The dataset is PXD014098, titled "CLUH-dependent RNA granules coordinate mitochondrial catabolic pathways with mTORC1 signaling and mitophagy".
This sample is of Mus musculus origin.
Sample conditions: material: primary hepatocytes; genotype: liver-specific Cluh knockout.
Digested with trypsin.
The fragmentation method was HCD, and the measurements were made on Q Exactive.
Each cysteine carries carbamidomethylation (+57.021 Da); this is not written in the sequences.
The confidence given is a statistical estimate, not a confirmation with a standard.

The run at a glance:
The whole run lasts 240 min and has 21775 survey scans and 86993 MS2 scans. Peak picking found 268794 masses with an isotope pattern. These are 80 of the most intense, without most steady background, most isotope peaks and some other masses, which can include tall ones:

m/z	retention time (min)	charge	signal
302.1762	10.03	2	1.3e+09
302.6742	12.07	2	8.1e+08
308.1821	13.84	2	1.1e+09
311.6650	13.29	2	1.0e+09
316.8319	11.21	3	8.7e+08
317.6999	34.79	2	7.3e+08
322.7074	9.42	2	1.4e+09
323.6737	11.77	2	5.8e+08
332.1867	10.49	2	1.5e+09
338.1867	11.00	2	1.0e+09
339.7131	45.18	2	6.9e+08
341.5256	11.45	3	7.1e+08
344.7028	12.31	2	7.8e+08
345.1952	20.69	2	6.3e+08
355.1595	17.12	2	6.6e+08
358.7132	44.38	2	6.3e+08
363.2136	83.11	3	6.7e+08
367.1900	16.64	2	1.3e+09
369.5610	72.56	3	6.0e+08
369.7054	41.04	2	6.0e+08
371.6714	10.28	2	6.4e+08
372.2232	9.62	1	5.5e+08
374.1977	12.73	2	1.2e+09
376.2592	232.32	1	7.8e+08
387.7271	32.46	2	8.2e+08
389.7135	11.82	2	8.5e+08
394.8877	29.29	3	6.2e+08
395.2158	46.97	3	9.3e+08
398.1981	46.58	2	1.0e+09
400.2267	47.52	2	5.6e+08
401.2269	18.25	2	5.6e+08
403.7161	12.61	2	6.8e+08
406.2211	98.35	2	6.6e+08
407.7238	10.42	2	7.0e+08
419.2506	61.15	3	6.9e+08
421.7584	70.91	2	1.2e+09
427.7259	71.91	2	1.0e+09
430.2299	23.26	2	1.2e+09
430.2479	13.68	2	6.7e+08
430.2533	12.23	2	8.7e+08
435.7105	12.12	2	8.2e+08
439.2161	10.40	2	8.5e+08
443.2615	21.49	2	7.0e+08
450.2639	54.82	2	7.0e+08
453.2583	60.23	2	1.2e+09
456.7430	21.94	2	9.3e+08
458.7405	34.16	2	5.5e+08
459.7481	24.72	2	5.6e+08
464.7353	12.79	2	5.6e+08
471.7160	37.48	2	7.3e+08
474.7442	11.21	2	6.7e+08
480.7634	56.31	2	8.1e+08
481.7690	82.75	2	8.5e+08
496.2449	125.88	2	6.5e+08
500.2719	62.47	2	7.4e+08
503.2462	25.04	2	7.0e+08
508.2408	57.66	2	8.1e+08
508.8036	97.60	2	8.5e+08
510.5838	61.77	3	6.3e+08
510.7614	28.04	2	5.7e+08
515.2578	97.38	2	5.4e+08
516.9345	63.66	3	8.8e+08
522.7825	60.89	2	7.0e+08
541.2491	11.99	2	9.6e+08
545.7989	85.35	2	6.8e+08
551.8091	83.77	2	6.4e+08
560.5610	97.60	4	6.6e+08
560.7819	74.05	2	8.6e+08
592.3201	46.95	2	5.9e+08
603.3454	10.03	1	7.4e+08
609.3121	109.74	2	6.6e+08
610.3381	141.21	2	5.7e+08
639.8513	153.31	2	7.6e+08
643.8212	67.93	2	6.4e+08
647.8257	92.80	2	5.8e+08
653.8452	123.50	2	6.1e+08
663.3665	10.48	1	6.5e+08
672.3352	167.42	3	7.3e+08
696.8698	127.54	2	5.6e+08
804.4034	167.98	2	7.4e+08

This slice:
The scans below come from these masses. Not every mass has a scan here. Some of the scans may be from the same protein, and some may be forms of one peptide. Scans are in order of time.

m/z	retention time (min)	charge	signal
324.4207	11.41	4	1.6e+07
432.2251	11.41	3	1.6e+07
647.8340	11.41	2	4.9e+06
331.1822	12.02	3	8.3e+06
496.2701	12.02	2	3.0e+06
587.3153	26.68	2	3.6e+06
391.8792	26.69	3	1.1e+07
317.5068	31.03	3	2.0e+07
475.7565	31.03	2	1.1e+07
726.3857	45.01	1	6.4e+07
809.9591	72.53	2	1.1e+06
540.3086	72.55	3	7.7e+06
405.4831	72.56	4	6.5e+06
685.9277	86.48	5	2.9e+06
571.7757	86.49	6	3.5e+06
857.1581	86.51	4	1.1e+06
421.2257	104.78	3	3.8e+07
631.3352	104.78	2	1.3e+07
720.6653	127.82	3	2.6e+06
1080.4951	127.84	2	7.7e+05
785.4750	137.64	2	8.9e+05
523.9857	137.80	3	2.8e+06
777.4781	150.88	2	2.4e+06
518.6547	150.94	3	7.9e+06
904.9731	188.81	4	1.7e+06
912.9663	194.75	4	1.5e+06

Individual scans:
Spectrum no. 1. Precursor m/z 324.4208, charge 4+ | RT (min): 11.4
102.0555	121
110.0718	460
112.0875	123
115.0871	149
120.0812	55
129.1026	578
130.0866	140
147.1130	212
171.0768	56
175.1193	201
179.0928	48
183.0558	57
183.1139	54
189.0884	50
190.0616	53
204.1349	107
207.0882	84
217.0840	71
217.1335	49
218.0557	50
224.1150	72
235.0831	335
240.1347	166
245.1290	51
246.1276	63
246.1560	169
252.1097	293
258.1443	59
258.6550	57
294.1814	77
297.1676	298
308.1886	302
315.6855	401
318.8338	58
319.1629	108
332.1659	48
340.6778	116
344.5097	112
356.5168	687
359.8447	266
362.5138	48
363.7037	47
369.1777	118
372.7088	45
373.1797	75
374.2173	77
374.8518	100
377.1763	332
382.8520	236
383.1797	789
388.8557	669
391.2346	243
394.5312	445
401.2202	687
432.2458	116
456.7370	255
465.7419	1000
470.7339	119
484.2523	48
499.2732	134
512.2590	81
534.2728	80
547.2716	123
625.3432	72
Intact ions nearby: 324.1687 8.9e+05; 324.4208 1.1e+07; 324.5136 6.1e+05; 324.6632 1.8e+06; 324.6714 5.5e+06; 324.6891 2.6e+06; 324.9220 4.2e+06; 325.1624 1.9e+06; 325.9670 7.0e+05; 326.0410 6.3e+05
Interpreted peaks: y1 at 175.1193, y2 at 246.1560, y4^2 at 258.6550, y5^2 at 308.1886, y6^2 at 372.7088, y7^2 at 401.2202, y8^2 at 465.7419, y9^2 at 534.2728, y9^3 at 356.5168, y10^3 at 394.5312, y4-17 at 499.2732, y6-18^2 at 363.7037, y8-18^2 at 456.7370, E immonium at 102.0555, H immonium at 110.0718, R-17 immonium at 112.0875
Proposed peptides:
1. INHEGEVNRAR (confidence 99%)

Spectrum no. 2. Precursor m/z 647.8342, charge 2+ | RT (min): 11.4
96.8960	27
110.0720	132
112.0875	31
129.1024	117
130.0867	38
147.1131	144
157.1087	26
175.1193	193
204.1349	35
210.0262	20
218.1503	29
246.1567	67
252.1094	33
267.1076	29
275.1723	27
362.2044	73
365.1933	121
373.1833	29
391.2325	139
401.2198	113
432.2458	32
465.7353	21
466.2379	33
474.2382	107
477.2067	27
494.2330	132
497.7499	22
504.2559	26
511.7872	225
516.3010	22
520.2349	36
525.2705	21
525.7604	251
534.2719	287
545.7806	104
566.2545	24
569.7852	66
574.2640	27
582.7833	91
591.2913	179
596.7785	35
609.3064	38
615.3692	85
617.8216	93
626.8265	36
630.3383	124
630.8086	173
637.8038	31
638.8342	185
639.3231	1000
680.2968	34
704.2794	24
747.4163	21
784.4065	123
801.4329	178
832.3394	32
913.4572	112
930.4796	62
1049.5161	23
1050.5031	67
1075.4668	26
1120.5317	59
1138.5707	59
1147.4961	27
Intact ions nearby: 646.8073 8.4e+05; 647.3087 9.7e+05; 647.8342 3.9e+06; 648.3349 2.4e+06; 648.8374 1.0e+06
The same neutral mass as scan 1, in a different charge state and at about the same time. Shared peaks include scan 1's y1, y2, y7^2, y8^2 and y9^2.
Interpreted peaks: y1 at 175.1193, y2 at 246.1567, y4 at 516.3010, y5 at 615.3692, y7 at 801.4329, y7^2 at 401.2198, y8 at 930.4796, y8^2 at 465.7353, y9^2 at 534.2719, y10^2 at 591.2913, b3 at 365.1933, b4 at 494.2330, b6 at 680.2968, b9 at 1049.5161, y1-18 at 157.1087, y7-17 at 784.4065, y8-17 at 913.4572, y9-17 at 1050.5031, y9-18^2 at 525.2705, y9-17^2 at 525.7604, y10-17^2 at 582.7833, b4-17 at 477.2067, a4 at 466.2379, prec-18^2 at 638.8342, prec-17^2 at 639.3231, internal NH at 252.1094, internal HE at 267.1076, H immonium at 110.0720, R-17 immonium at 112.0875
Proposed peptides:
1. INHEGEVNRAR (confidence 99%)

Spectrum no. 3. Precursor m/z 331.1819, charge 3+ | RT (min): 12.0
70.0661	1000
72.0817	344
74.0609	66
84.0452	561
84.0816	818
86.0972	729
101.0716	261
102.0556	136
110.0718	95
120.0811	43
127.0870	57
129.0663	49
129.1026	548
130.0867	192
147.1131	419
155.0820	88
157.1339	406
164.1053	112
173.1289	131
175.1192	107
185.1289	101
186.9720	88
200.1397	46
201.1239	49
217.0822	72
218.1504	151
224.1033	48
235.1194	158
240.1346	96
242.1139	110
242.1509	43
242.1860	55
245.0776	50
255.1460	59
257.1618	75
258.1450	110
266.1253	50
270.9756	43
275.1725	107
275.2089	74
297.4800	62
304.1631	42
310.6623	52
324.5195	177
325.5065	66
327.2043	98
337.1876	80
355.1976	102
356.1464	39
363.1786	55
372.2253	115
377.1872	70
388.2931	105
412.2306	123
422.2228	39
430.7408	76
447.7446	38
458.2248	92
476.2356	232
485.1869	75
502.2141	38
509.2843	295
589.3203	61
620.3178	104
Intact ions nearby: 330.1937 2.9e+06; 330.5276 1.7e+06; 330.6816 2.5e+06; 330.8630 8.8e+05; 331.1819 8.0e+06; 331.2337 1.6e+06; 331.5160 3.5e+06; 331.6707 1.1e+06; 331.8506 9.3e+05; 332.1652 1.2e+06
Interpreted peaks: y1 at 147.1131, y1^2 at 74.0609, y2 at 275.1725, y3 at 412.2306, y4 at 509.2843, y4^2 at 255.1460, y8^2 at 447.7446, b2 at 155.0820, b3 at 242.1139, b4 at 355.1976, y1-18 at 129.1026, y1-17 at 130.0867, y2-18 at 257.1618, y2-17 at 258.1450, y5-17 at 620.3178, y5-17^2 at 310.6623, b3-18 at 224.1033, b4-18 at 337.1876, a2 at 127.0870, a4 at 327.2043, prec-17^3 at 325.5065, internal QPH at 363.1786, P immonium at 70.0661, Q-17 immonium at 84.0452, K-17 immonium at 84.0816, L/I immonium at 86.0972, Q immonium at 101.0716, H immonium at 110.0718
Proposed peptides:
1. PGSIQPHQK (confidence 99%)

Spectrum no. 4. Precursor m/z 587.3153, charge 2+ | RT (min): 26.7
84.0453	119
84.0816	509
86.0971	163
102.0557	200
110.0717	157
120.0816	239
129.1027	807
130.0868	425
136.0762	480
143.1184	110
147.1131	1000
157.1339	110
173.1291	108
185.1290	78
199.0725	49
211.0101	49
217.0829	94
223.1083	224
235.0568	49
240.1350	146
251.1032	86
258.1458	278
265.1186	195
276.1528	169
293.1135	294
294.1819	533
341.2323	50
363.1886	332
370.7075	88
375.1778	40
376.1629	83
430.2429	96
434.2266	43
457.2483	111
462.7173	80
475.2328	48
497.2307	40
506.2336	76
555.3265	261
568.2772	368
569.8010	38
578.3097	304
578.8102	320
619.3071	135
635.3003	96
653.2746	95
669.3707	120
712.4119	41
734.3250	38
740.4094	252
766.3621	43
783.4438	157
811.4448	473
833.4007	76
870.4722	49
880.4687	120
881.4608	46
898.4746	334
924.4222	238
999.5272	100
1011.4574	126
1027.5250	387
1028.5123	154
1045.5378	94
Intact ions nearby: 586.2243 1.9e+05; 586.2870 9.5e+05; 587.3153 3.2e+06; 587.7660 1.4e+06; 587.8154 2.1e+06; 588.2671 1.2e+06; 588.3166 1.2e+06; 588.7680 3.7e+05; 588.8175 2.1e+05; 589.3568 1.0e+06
Interpreted peaks: y1 at 147.1131, y2 at 276.1528, y3 at 363.1886, y4 at 434.2266, y6 at 619.3071, y8 at 833.4007, b2 at 185.1290, b3 at 341.2323, b5 at 555.3265, b6 at 669.3707, b7 at 740.4094, b7^2 at 370.7075, b8 at 811.4448, b9 at 898.4746, b10 at 1027.5250, y1-18 at 129.1027, y1-17 at 130.0868, y2-18 at 258.1458, b9-18 at 880.4687, a2 at 157.1339, a7 at 712.4119, a10 at 999.5272, prec-18^2 at 578.3097, internal SE-18 at 199.0725, internal SE at 217.0829, E-18 immonium at 84.0453, K-17 immonium at 84.0816, L/I immonium at 86.0971, E immonium at 102.0557, prec-18^2 M+1 at 578.8102
Proposed peptides:
1. ALRVDNAASEK (confidence 99%)

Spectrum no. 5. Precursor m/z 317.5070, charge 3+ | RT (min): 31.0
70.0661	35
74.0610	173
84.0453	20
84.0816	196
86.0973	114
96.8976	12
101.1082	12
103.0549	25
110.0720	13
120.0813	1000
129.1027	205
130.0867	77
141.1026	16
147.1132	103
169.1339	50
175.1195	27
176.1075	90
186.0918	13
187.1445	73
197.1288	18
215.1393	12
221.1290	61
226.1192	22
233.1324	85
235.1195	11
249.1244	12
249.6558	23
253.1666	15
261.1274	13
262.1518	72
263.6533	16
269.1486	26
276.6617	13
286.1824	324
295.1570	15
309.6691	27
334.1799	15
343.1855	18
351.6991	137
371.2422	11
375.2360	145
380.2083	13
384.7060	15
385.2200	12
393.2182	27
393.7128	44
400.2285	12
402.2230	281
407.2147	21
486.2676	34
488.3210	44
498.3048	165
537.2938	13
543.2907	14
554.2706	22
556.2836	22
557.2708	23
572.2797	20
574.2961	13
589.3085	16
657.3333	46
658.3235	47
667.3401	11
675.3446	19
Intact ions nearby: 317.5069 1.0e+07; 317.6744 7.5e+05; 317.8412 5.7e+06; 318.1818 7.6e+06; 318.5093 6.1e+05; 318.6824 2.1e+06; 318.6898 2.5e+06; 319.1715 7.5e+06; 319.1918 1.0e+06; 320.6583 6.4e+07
Interpreted peaks: y1 at 147.1132, y1^2 at 74.0610, y5 at 589.3085, y5^2 at 295.1570, y6^2 at 351.6991, y7^2 at 402.2230, b2 at 249.1244, y1-18 at 129.1027, y1-17 at 130.0867, y5-17 at 572.2797, y6-17^2 at 343.1855, y7-18^2 at 393.2182, y7-17^2 at 393.7128, a2 at 221.1290, internal TL-28 at 187.1445, internal TL-18 at 197.1288, internal TL at 215.1393, internal TLR at 371.2422, internal LRD at 385.2200, internal TLRD at 486.2676, K-17 immonium at 84.0816, L/I immonium at 86.0973, K immonium at 101.1082, F immonium at 120.0813
Proposed peptides:
1. FTLRDGNK (confidence 95%)

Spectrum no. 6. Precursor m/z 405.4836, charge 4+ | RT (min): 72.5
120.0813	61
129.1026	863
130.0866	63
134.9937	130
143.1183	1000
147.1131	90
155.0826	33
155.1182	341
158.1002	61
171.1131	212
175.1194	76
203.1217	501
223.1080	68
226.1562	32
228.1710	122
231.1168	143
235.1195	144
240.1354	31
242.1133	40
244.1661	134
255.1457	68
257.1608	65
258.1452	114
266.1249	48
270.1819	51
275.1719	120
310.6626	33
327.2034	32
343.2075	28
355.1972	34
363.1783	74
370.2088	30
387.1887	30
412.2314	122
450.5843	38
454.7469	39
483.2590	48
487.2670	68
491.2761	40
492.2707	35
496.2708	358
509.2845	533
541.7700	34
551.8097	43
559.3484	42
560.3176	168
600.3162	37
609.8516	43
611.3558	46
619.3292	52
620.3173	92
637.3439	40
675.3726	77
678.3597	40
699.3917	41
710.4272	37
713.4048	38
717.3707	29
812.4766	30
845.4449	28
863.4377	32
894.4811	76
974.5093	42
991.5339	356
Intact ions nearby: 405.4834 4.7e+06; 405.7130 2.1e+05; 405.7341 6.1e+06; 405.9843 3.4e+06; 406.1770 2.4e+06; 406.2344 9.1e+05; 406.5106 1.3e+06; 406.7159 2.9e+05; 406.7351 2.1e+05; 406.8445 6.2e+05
Against scan 3, this peptide measures about 627.38 Da heavier. Recurring here: scan 3's y1, y2, y3, y4 and y4^2.
Interpreted peaks: y1 at 147.1131, y2 at 275.1719, y3 at 412.2314, y4 at 509.2845, y4^2 at 255.1457, y5 at 637.3439, y8 at 894.4811, y9 at 991.5339, y9^2 at 496.2708, y10^2 at 560.3176, y11^2 at 609.8516, y12^2 at 675.3726, y12^3 at 450.5843, b2 at 171.1131, b3 at 270.1819, y1-18 at 129.1026, y1-17 at 130.0866, y2-18 at 257.1608, y2-17 at 258.1452, y4-18 at 491.2761, y5-17 at 620.3173, y5-17^2 at 310.6626, y9-17 at 974.5093, y9-18^2 at 487.2670, y10-17^2 at 551.8097, b6-17 at 611.3558, a2 at 143.1183, internal PG at 155.0826, internal VM-28 at 203.1217, internal KP at 226.1562, internal VK at 228.1710, internal VM at 231.1168, internal PH at 235.1195, internal PGS at 242.1133, internal HQ at 266.1249, internal PGSI at 355.1972, internal QPH at 363.1783, internal KPGS at 370.2088, internal PGSIQ at 483.2590
Proposed peptides:
1. GLVMVKPGSIQPHQK (confidence 99%)

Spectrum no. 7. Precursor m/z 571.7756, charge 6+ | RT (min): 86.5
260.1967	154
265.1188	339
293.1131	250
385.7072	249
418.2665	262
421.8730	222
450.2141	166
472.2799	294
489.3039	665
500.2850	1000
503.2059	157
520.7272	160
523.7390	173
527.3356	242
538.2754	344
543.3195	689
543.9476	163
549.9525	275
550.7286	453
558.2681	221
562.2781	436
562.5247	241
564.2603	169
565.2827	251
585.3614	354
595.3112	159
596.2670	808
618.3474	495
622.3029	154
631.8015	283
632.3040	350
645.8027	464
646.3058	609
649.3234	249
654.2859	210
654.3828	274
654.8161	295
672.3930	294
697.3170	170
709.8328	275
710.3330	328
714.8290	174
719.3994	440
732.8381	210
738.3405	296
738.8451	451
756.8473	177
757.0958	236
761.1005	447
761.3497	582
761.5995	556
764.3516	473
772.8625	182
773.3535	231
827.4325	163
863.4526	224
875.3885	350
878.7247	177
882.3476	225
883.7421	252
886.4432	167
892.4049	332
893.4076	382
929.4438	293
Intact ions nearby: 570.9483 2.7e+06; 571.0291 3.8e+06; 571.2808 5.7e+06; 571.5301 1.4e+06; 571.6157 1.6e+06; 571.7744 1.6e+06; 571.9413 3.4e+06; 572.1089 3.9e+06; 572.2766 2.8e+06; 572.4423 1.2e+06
Interpreted peaks: y5 at 595.3112, y8 at 886.4432, y9^2 at 523.7390
Proposed peptides:
1. GITINAAHVEYSTAARHYAHTDCPGHADYVK (confidence 60%)

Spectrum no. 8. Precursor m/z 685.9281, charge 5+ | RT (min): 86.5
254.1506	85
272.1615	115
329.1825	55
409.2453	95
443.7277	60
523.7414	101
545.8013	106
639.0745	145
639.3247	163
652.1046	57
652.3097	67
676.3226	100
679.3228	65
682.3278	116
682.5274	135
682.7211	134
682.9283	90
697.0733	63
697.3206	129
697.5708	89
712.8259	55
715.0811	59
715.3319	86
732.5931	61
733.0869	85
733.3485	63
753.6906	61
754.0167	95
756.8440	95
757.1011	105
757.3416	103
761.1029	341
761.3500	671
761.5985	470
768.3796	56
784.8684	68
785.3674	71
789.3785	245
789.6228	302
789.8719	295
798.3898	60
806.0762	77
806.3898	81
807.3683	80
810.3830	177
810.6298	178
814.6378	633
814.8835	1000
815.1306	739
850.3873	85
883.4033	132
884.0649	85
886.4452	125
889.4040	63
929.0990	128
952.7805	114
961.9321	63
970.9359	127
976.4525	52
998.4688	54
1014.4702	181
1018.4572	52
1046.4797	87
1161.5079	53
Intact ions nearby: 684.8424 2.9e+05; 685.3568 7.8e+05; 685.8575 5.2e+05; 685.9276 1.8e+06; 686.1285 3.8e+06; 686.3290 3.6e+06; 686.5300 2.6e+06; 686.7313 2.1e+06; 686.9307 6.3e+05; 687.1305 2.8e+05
Interpreted peaks: y3 at 409.2453, y8 at 886.4452, y8^2 at 443.7277, y9 at 1046.4797, y9^2 at 523.7414, y10 at 1161.5079, y21^3 at 807.3683, y22^3 at 850.3873, y23^3 at 883.4033, y24^3 at 929.0990, y25^3 at 952.7805, y26^3 at 976.4525, y27^3 at 1014.4702, b3 at 272.1615, b3-18 at 254.1506, prec-18^5 at 682.3278, prec-17^5 at 682.5274, internal TIN at 329.1825
Proposed peptides:
1. GITINAAHVEYSTAARHYAHTDCPGHADYVK (confidence 90%)

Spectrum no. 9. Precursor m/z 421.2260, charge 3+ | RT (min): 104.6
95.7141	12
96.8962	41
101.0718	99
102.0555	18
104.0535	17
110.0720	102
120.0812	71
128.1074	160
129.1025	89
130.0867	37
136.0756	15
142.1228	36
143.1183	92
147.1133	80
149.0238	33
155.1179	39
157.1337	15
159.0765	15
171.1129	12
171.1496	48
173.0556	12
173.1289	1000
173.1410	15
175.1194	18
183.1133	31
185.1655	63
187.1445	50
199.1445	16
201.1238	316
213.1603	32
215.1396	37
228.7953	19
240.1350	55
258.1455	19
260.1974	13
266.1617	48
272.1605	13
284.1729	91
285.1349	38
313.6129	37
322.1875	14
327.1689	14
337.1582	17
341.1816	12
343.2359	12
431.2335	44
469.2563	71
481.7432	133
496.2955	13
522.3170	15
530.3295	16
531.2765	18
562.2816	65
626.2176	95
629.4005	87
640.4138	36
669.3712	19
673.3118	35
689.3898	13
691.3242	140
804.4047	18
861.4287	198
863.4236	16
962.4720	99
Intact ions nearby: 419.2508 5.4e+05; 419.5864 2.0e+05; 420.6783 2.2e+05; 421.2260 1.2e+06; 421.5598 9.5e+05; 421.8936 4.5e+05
Interpreted peaks: y1 at 147.1133, y2 at 284.1729, y4 at 562.2816, y5 at 691.3242, y6 at 804.4047, y7 at 861.4287, y8 at 962.4720, y8^2 at 481.7432, y9^2 at 531.2765, b2 at 201.1238, y1-18 at 129.1025, y1-17 at 130.0867, y2-18 at 266.1617, y5-18 at 673.3118, y5-18^2 at 337.1582, b2-18 at 183.1133, a2 at 173.1289, internal GI-28 at 143.1183, internal TG at 159.0765, internal GI at 171.1129, internal VV-28 at 171.1496, internal VV at 199.1445, internal VTG-18 at 240.1350, internal VTG at 258.1455, internal TGI at 272.1605, internal FH at 285.1349, E immonium at 102.0555, M immonium at 104.0535, H immonium at 110.0720, F immonium at 120.0812
Proposed peptides:
1. TVVTGIEMFHK (confidence 99%)

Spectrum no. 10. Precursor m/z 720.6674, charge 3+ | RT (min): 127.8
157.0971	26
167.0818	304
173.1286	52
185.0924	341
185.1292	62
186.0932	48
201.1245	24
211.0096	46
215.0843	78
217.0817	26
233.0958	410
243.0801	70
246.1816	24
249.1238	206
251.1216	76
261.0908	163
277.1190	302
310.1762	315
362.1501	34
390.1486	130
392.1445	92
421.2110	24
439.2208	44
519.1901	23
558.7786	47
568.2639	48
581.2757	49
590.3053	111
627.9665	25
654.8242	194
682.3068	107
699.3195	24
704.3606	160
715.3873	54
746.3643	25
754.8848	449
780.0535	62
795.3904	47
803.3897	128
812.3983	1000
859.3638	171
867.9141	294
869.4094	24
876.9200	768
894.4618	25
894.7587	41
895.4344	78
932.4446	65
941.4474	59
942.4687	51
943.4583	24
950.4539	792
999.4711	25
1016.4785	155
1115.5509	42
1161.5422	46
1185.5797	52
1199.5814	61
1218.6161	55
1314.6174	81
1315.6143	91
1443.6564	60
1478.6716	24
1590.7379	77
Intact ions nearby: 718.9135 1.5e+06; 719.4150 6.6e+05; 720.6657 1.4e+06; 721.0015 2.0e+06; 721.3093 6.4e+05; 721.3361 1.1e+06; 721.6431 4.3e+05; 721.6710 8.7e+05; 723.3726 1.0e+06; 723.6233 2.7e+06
Interpreted peaks: y2 at 310.1762, y3 at 439.2208, y4 at 568.2639, y5 at 682.3068, y6 at 795.3904, y7 at 894.4618, y9^2 at 590.3053, y10^2 at 654.8242, y11^2 at 704.3606, y12^2 at 754.8848, y13^2 at 812.3983, y14^2 at 876.9200, y15^2 at 950.4539, b2 at 261.0908, y3-18 at 421.2110, y12-17^2 at 746.3643, y13-18^2 at 803.3897, y14-18^2 at 867.9141, y15-18^2 at 941.4474, b2-18 at 243.0801, b3-18 at 390.1486, b4-18 at 519.1901, a2 at 233.0958, internal TV-28 at 173.1286, internal TV at 201.1245, internal DT at 217.0817, internal FE-28 at 249.1238, internal FE at 277.1190, internal FED at 392.1445
Proposed peptides:
1. EMFEDTVEERVINEEYK (confidence 99%)

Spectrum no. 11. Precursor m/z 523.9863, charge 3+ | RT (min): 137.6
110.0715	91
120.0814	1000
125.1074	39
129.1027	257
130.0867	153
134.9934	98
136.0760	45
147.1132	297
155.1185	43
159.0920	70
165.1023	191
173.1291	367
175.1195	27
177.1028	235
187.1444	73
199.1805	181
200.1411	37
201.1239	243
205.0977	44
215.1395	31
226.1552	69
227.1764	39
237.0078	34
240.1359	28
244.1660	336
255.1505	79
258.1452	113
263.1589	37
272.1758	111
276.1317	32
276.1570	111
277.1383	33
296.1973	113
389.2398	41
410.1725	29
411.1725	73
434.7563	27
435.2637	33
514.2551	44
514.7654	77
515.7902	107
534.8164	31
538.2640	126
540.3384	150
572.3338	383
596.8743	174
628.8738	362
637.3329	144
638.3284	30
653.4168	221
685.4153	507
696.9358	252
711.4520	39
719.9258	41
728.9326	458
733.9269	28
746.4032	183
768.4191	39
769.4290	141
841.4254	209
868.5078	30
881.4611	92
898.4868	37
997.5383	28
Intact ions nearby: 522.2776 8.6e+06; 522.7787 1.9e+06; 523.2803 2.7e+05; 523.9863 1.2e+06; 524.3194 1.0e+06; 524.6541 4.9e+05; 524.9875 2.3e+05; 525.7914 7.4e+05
Interpreted peaks: y1 at 147.1132, y2 at 276.1570, y3 at 389.2398, y8^2 at 515.7902, y9^2 at 572.3338, y10^2 at 628.8738, y11^2 at 685.4153, y12^2 at 728.9326, b2 at 201.1239, b9^2 at 534.8164, y1-18 at 129.1027, y1-17 at 130.0867, y2-18 at 258.1452, y10-64^2 at 596.8743, y11-64^2 at 653.4168, y12-64^2 at 696.9358, y12-18^2 at 719.9258, b3-18 at 296.1973, a2 at 173.1291
Proposed peptides:
1. LSLILRQPM[+15.9949]ILEK (confidence 99%)

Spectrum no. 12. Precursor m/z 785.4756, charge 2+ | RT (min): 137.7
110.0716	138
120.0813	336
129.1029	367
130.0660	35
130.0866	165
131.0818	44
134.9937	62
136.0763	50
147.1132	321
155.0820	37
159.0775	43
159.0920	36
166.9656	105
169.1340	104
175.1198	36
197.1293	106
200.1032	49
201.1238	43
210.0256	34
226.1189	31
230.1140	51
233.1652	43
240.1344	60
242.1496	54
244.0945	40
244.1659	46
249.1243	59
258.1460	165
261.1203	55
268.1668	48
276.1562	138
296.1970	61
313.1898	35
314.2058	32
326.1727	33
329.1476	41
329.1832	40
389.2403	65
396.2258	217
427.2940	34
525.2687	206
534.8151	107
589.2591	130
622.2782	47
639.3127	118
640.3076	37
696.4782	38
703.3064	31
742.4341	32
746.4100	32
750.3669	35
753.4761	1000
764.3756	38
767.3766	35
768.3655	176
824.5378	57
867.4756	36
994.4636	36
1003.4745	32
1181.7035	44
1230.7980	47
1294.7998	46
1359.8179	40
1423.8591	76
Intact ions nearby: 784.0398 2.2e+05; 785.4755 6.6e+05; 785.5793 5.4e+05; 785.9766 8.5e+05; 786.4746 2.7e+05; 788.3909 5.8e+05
Same neutral mass as scan 11, in a different charge state and at about the same time. The peaks in common include that scan's b2, b9^2, y1, y2 and y3.
Interpreted peaks: y1 at 147.1132, y2 at 276.1562, y3 at 389.2403, y6 at 746.4100, b2 at 201.1238, b3 at 314.2058, b4 at 427.2940, b6 at 696.4782, b7 at 824.5378, b9^2 at 534.8151, b10 at 1181.7035, b11 at 1294.7998, b12 at 1423.8591, y1-18 at 129.1029, y1-17 at 130.0866, y2-18 at 258.1460, b3-18 at 296.1970, b11-64 at 1230.7980, prec-64^2 at 753.4761
Proposed peptides:
1. LSLILRQPM[+15.9949]ILEK (confidence 99%)

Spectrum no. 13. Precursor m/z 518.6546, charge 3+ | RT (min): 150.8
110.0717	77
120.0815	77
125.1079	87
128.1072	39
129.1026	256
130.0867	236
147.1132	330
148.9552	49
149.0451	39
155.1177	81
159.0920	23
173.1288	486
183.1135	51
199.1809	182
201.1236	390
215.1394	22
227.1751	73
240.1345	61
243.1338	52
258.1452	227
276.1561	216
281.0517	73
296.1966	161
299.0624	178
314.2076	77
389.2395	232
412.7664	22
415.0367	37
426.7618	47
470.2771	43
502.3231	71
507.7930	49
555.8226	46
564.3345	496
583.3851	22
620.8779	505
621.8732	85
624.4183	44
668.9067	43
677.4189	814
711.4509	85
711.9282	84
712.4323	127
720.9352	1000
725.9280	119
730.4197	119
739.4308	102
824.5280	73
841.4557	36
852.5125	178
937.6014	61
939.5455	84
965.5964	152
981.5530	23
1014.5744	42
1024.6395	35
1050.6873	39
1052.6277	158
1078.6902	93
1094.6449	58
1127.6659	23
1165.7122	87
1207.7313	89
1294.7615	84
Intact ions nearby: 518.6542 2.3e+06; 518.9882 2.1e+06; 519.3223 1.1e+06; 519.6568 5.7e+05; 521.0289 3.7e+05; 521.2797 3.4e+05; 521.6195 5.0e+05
Relative to scan 12, this peptide measures about 15.99 Da lighter. Recurring here: scan 12's b2, b3, b7, y1, y2 and y3. Moved by the same mass: that scan's b10 to 1165.7122, y6 to 730.4197.
Interpreted peaks: y1 at 147.1132, y2 at 276.1561, y3 at 389.2395, y4 at 502.3231, y6 at 730.4197, y8 at 1014.5744, y8^2 at 507.7930, y9 at 1127.6659, y9^2 at 564.3345, y10^2 at 620.8779, y11^2 at 677.4189, y12^2 at 720.9352, b2 at 201.1236, b3 at 314.2076, b7 at 824.5280, b9 at 1052.6277, b10 at 1165.7122, y1-18 at 129.1026, y1-17 at 130.0867, y2-18 at 258.1452, y7-17 at 841.4557, y9-17^2 at 555.8226, y11-17^2 at 668.9067, y12-18^2 at 711.9282, b2-18 at 183.1135, b3-18 at 296.1966, a2 at 173.1288, a9 at 1024.6395, internal LI-28 at 199.1809, internal LE-28 at 215.1394, internal LI at 227.1751, internal LE at 243.1338, y12-18^2 M+1 at 712.4323
Proposed peptides:
1. LSLILRQPMILEK (confidence 99%)

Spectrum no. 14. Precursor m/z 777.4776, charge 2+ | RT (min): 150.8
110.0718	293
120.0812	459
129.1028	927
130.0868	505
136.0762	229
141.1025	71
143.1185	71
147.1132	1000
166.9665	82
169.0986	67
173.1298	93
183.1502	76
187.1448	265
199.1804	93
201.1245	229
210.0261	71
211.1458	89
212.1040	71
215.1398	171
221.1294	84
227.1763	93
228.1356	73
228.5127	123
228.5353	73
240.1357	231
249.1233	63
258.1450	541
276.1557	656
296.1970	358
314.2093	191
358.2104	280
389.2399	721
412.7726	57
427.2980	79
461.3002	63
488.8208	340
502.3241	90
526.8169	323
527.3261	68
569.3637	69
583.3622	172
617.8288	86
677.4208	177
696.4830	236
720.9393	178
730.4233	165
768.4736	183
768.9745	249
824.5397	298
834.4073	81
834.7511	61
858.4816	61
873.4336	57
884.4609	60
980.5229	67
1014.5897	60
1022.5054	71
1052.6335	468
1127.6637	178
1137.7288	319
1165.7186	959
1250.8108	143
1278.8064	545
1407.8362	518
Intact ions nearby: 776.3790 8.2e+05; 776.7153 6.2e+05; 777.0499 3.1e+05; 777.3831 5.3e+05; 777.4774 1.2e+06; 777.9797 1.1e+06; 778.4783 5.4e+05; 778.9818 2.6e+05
The same neutral mass as scan 13, in a different charge state and at about the same time. Recurring here: scan 13's y2, y3, y4, y6, y8, y9, y11^2 and y12^2.
Interpreted peaks: y1 at 147.1132, y2 at 276.1557, y3 at 389.2399, y4 at 502.3241, y6 at 730.4233, y7 at 858.4816, y8 at 1014.5897, y9 at 1127.6637, y11^2 at 677.4208, y12^2 at 720.9393, b2 at 201.1245, b3 at 314.2093, b4 at 427.2980, b6 at 696.4830, b7 at 824.5397, b7^2 at 412.7726, b8^2 at 461.3002, b9 at 1052.6335, b9^2 at 526.8169, b10 at 1165.7186, b10^2 at 583.3622, b11 at 1278.8064, b12 at 1407.8362, y1-18 at 129.1028, y1-17 at 130.0868, y2-18 at 258.1450, b3-18 at 296.1970, a2 at 173.1298, a10 at 1137.7288, a11 at 1250.8108, prec-18^2 at 768.4736, prec-17^2 at 768.9745, internal LI-28 at 199.1804, internal LI at 227.1763
Proposed peptides:
1. LSLILRQPMILEK (confidence 99%)

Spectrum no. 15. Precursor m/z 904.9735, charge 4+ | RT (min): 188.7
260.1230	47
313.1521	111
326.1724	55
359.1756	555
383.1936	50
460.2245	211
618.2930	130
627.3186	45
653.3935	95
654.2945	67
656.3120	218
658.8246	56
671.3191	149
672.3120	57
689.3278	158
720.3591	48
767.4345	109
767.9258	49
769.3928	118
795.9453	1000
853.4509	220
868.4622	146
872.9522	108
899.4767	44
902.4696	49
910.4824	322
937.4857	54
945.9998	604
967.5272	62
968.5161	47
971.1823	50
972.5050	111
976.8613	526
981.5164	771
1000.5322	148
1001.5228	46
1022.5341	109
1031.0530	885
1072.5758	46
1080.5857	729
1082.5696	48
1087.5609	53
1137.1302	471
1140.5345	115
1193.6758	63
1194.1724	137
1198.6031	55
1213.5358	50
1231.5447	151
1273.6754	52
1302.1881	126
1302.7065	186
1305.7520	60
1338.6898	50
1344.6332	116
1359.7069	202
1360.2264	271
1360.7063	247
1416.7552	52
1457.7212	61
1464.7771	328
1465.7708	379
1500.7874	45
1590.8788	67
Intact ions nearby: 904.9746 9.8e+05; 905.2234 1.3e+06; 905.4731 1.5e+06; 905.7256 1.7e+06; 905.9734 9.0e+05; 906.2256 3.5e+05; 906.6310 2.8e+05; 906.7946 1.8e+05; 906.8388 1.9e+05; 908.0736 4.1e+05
Interpreted peaks: y11 at 1305.7520, y11^2 at 653.3935, y13^2 at 767.4345, y14 at 1590.8788, y14^2 at 795.9453, y15^2 at 853.4509, y16^2 at 910.4824, y17^2 at 945.9998, y18^2 at 981.5164, y19^2 at 1031.0530, y20^2 at 1080.5857, y21^2 at 1137.1302, y22^2 at 1193.6758, y23^2 at 1273.6754, y24^2 at 1302.1881, y24^3 at 868.4622, y25^2 at 1359.7069, y27^2 at 1464.7771, y27^3 at 976.8613, y28^3 at 1000.5322, b3 at 359.1756, b4 at 460.2245, b6 at 618.2930, b7 at 689.3278, b9 at 899.4767, b12 at 1231.5447, b13 at 1344.6332, b14 at 1457.7212, y17-17^2 at 937.4857, y18-18^2 at 972.5050, y19-17^2 at 1022.5341, b7-18 at 671.3191, b7-17 at 672.3120, b12-18 at 1213.5358, internal TGT at 260.1230, internal PLD at 326.1724, internal PLDG at 383.1936, internal PLDGCI at 656.3120, y22^2 M+1 at 1194.1724
Proposed peptides:
1. NMITGTAPLDGCILVVAANDGPMPQTREHLLLAK (confidence 99%)

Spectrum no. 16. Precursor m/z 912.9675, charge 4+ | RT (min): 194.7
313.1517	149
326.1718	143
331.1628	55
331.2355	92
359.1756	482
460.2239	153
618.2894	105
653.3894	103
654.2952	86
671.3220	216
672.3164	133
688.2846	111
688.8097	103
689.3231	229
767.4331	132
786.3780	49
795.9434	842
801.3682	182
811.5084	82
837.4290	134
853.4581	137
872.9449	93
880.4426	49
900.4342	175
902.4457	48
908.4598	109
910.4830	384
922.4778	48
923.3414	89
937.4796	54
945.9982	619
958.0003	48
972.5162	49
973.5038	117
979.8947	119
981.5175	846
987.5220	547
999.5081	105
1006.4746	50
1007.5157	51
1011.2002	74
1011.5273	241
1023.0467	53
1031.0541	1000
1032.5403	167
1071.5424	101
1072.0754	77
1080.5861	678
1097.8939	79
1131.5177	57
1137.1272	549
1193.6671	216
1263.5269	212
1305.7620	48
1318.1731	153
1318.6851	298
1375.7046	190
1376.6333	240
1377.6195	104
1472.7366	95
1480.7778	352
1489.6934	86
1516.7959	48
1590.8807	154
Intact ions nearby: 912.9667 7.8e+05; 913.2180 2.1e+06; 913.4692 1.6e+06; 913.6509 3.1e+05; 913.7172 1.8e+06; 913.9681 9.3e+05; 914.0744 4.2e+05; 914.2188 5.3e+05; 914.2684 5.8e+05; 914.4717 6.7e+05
Interpreted peaks: none
Proposed peptides: no peptide assigned

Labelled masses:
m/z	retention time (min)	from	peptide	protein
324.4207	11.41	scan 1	INHEGEVNRAR	Rbbp7 (or a close relative)
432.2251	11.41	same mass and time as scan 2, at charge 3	INHEGEVNRAR	Rbbp7 (or a close relative)
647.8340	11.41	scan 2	INHEGEVNRAR	Rbbp7 (or a close relative)
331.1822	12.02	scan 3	PGSIQPHQK	Tufm
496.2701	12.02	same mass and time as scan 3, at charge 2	PGSIQPHQK	Tufm
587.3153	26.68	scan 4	ALRVDNAASEK	Cstf2 (or a close relative)
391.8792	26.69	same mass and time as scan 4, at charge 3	ALRVDNAASEK	Cstf2 (or a close relative)
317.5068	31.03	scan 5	FTLRDGNK	Tufm
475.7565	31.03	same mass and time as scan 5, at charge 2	FTLRDGNK	Tufm
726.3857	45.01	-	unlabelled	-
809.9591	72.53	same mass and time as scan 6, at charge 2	GLVMVKPGSIQPHQK	Tufm
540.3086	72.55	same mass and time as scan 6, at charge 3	GLVMVKPGSIQPHQK	Tufm
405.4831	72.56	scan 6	GLVMVKPGSIQPHQK	Tufm
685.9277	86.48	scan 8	GITINAAHVEYSTAARHYAHTDCPGHADYVK	Tufm
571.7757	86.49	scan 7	GITINAAHVEYSTAARHYAHTDCPGHADYVK (uncertain)	Tufm, if the peptide is right
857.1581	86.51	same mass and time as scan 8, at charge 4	GITINAAHVEYSTAARHYAHTDCPGHADYVK	Tufm
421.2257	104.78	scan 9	TVVTGIEMFHK	Tufm
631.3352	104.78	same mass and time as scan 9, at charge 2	TVVTGIEMFHK	Tufm
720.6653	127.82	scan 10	EMFEDTVEERVINEEYK	Rbbp7
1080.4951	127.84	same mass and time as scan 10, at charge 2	EMFEDTVEERVINEEYK	Rbbp7
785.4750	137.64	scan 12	LSLILRQPM[+15.9949]ILEK	Tufm
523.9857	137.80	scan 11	LSLILRQPM[+15.9949]ILEK	Tufm
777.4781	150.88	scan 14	LSLILRQPMILEK	Tufm
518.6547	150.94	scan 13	LSLILRQPMILEK	Tufm
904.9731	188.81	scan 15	NMITGTAPLDGCILVVAANDGPMPQTREHLLLAK	Tufm
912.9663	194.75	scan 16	unlabelled	-

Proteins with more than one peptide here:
- Scans 1, 2 and 10: 2 peptides of Histone-binding protein RBBP7 (Rbbp7, Q60973). These scans cover residues 5-21 and 120-130 of its 425 residues. 1 of the peptides could also come from a close relative.
- Scans 3, 5, 6, 8, 9, 11, 12, 13, 14 and 15: 7 peptides of Elongation factor Tu, mitochondrial (Tufm, Q8BFR5). These scans cover residues 105-169, 301-311, 337-351, 406-418 and 422-429 of its 452 residues. Scan 7 may belong here too.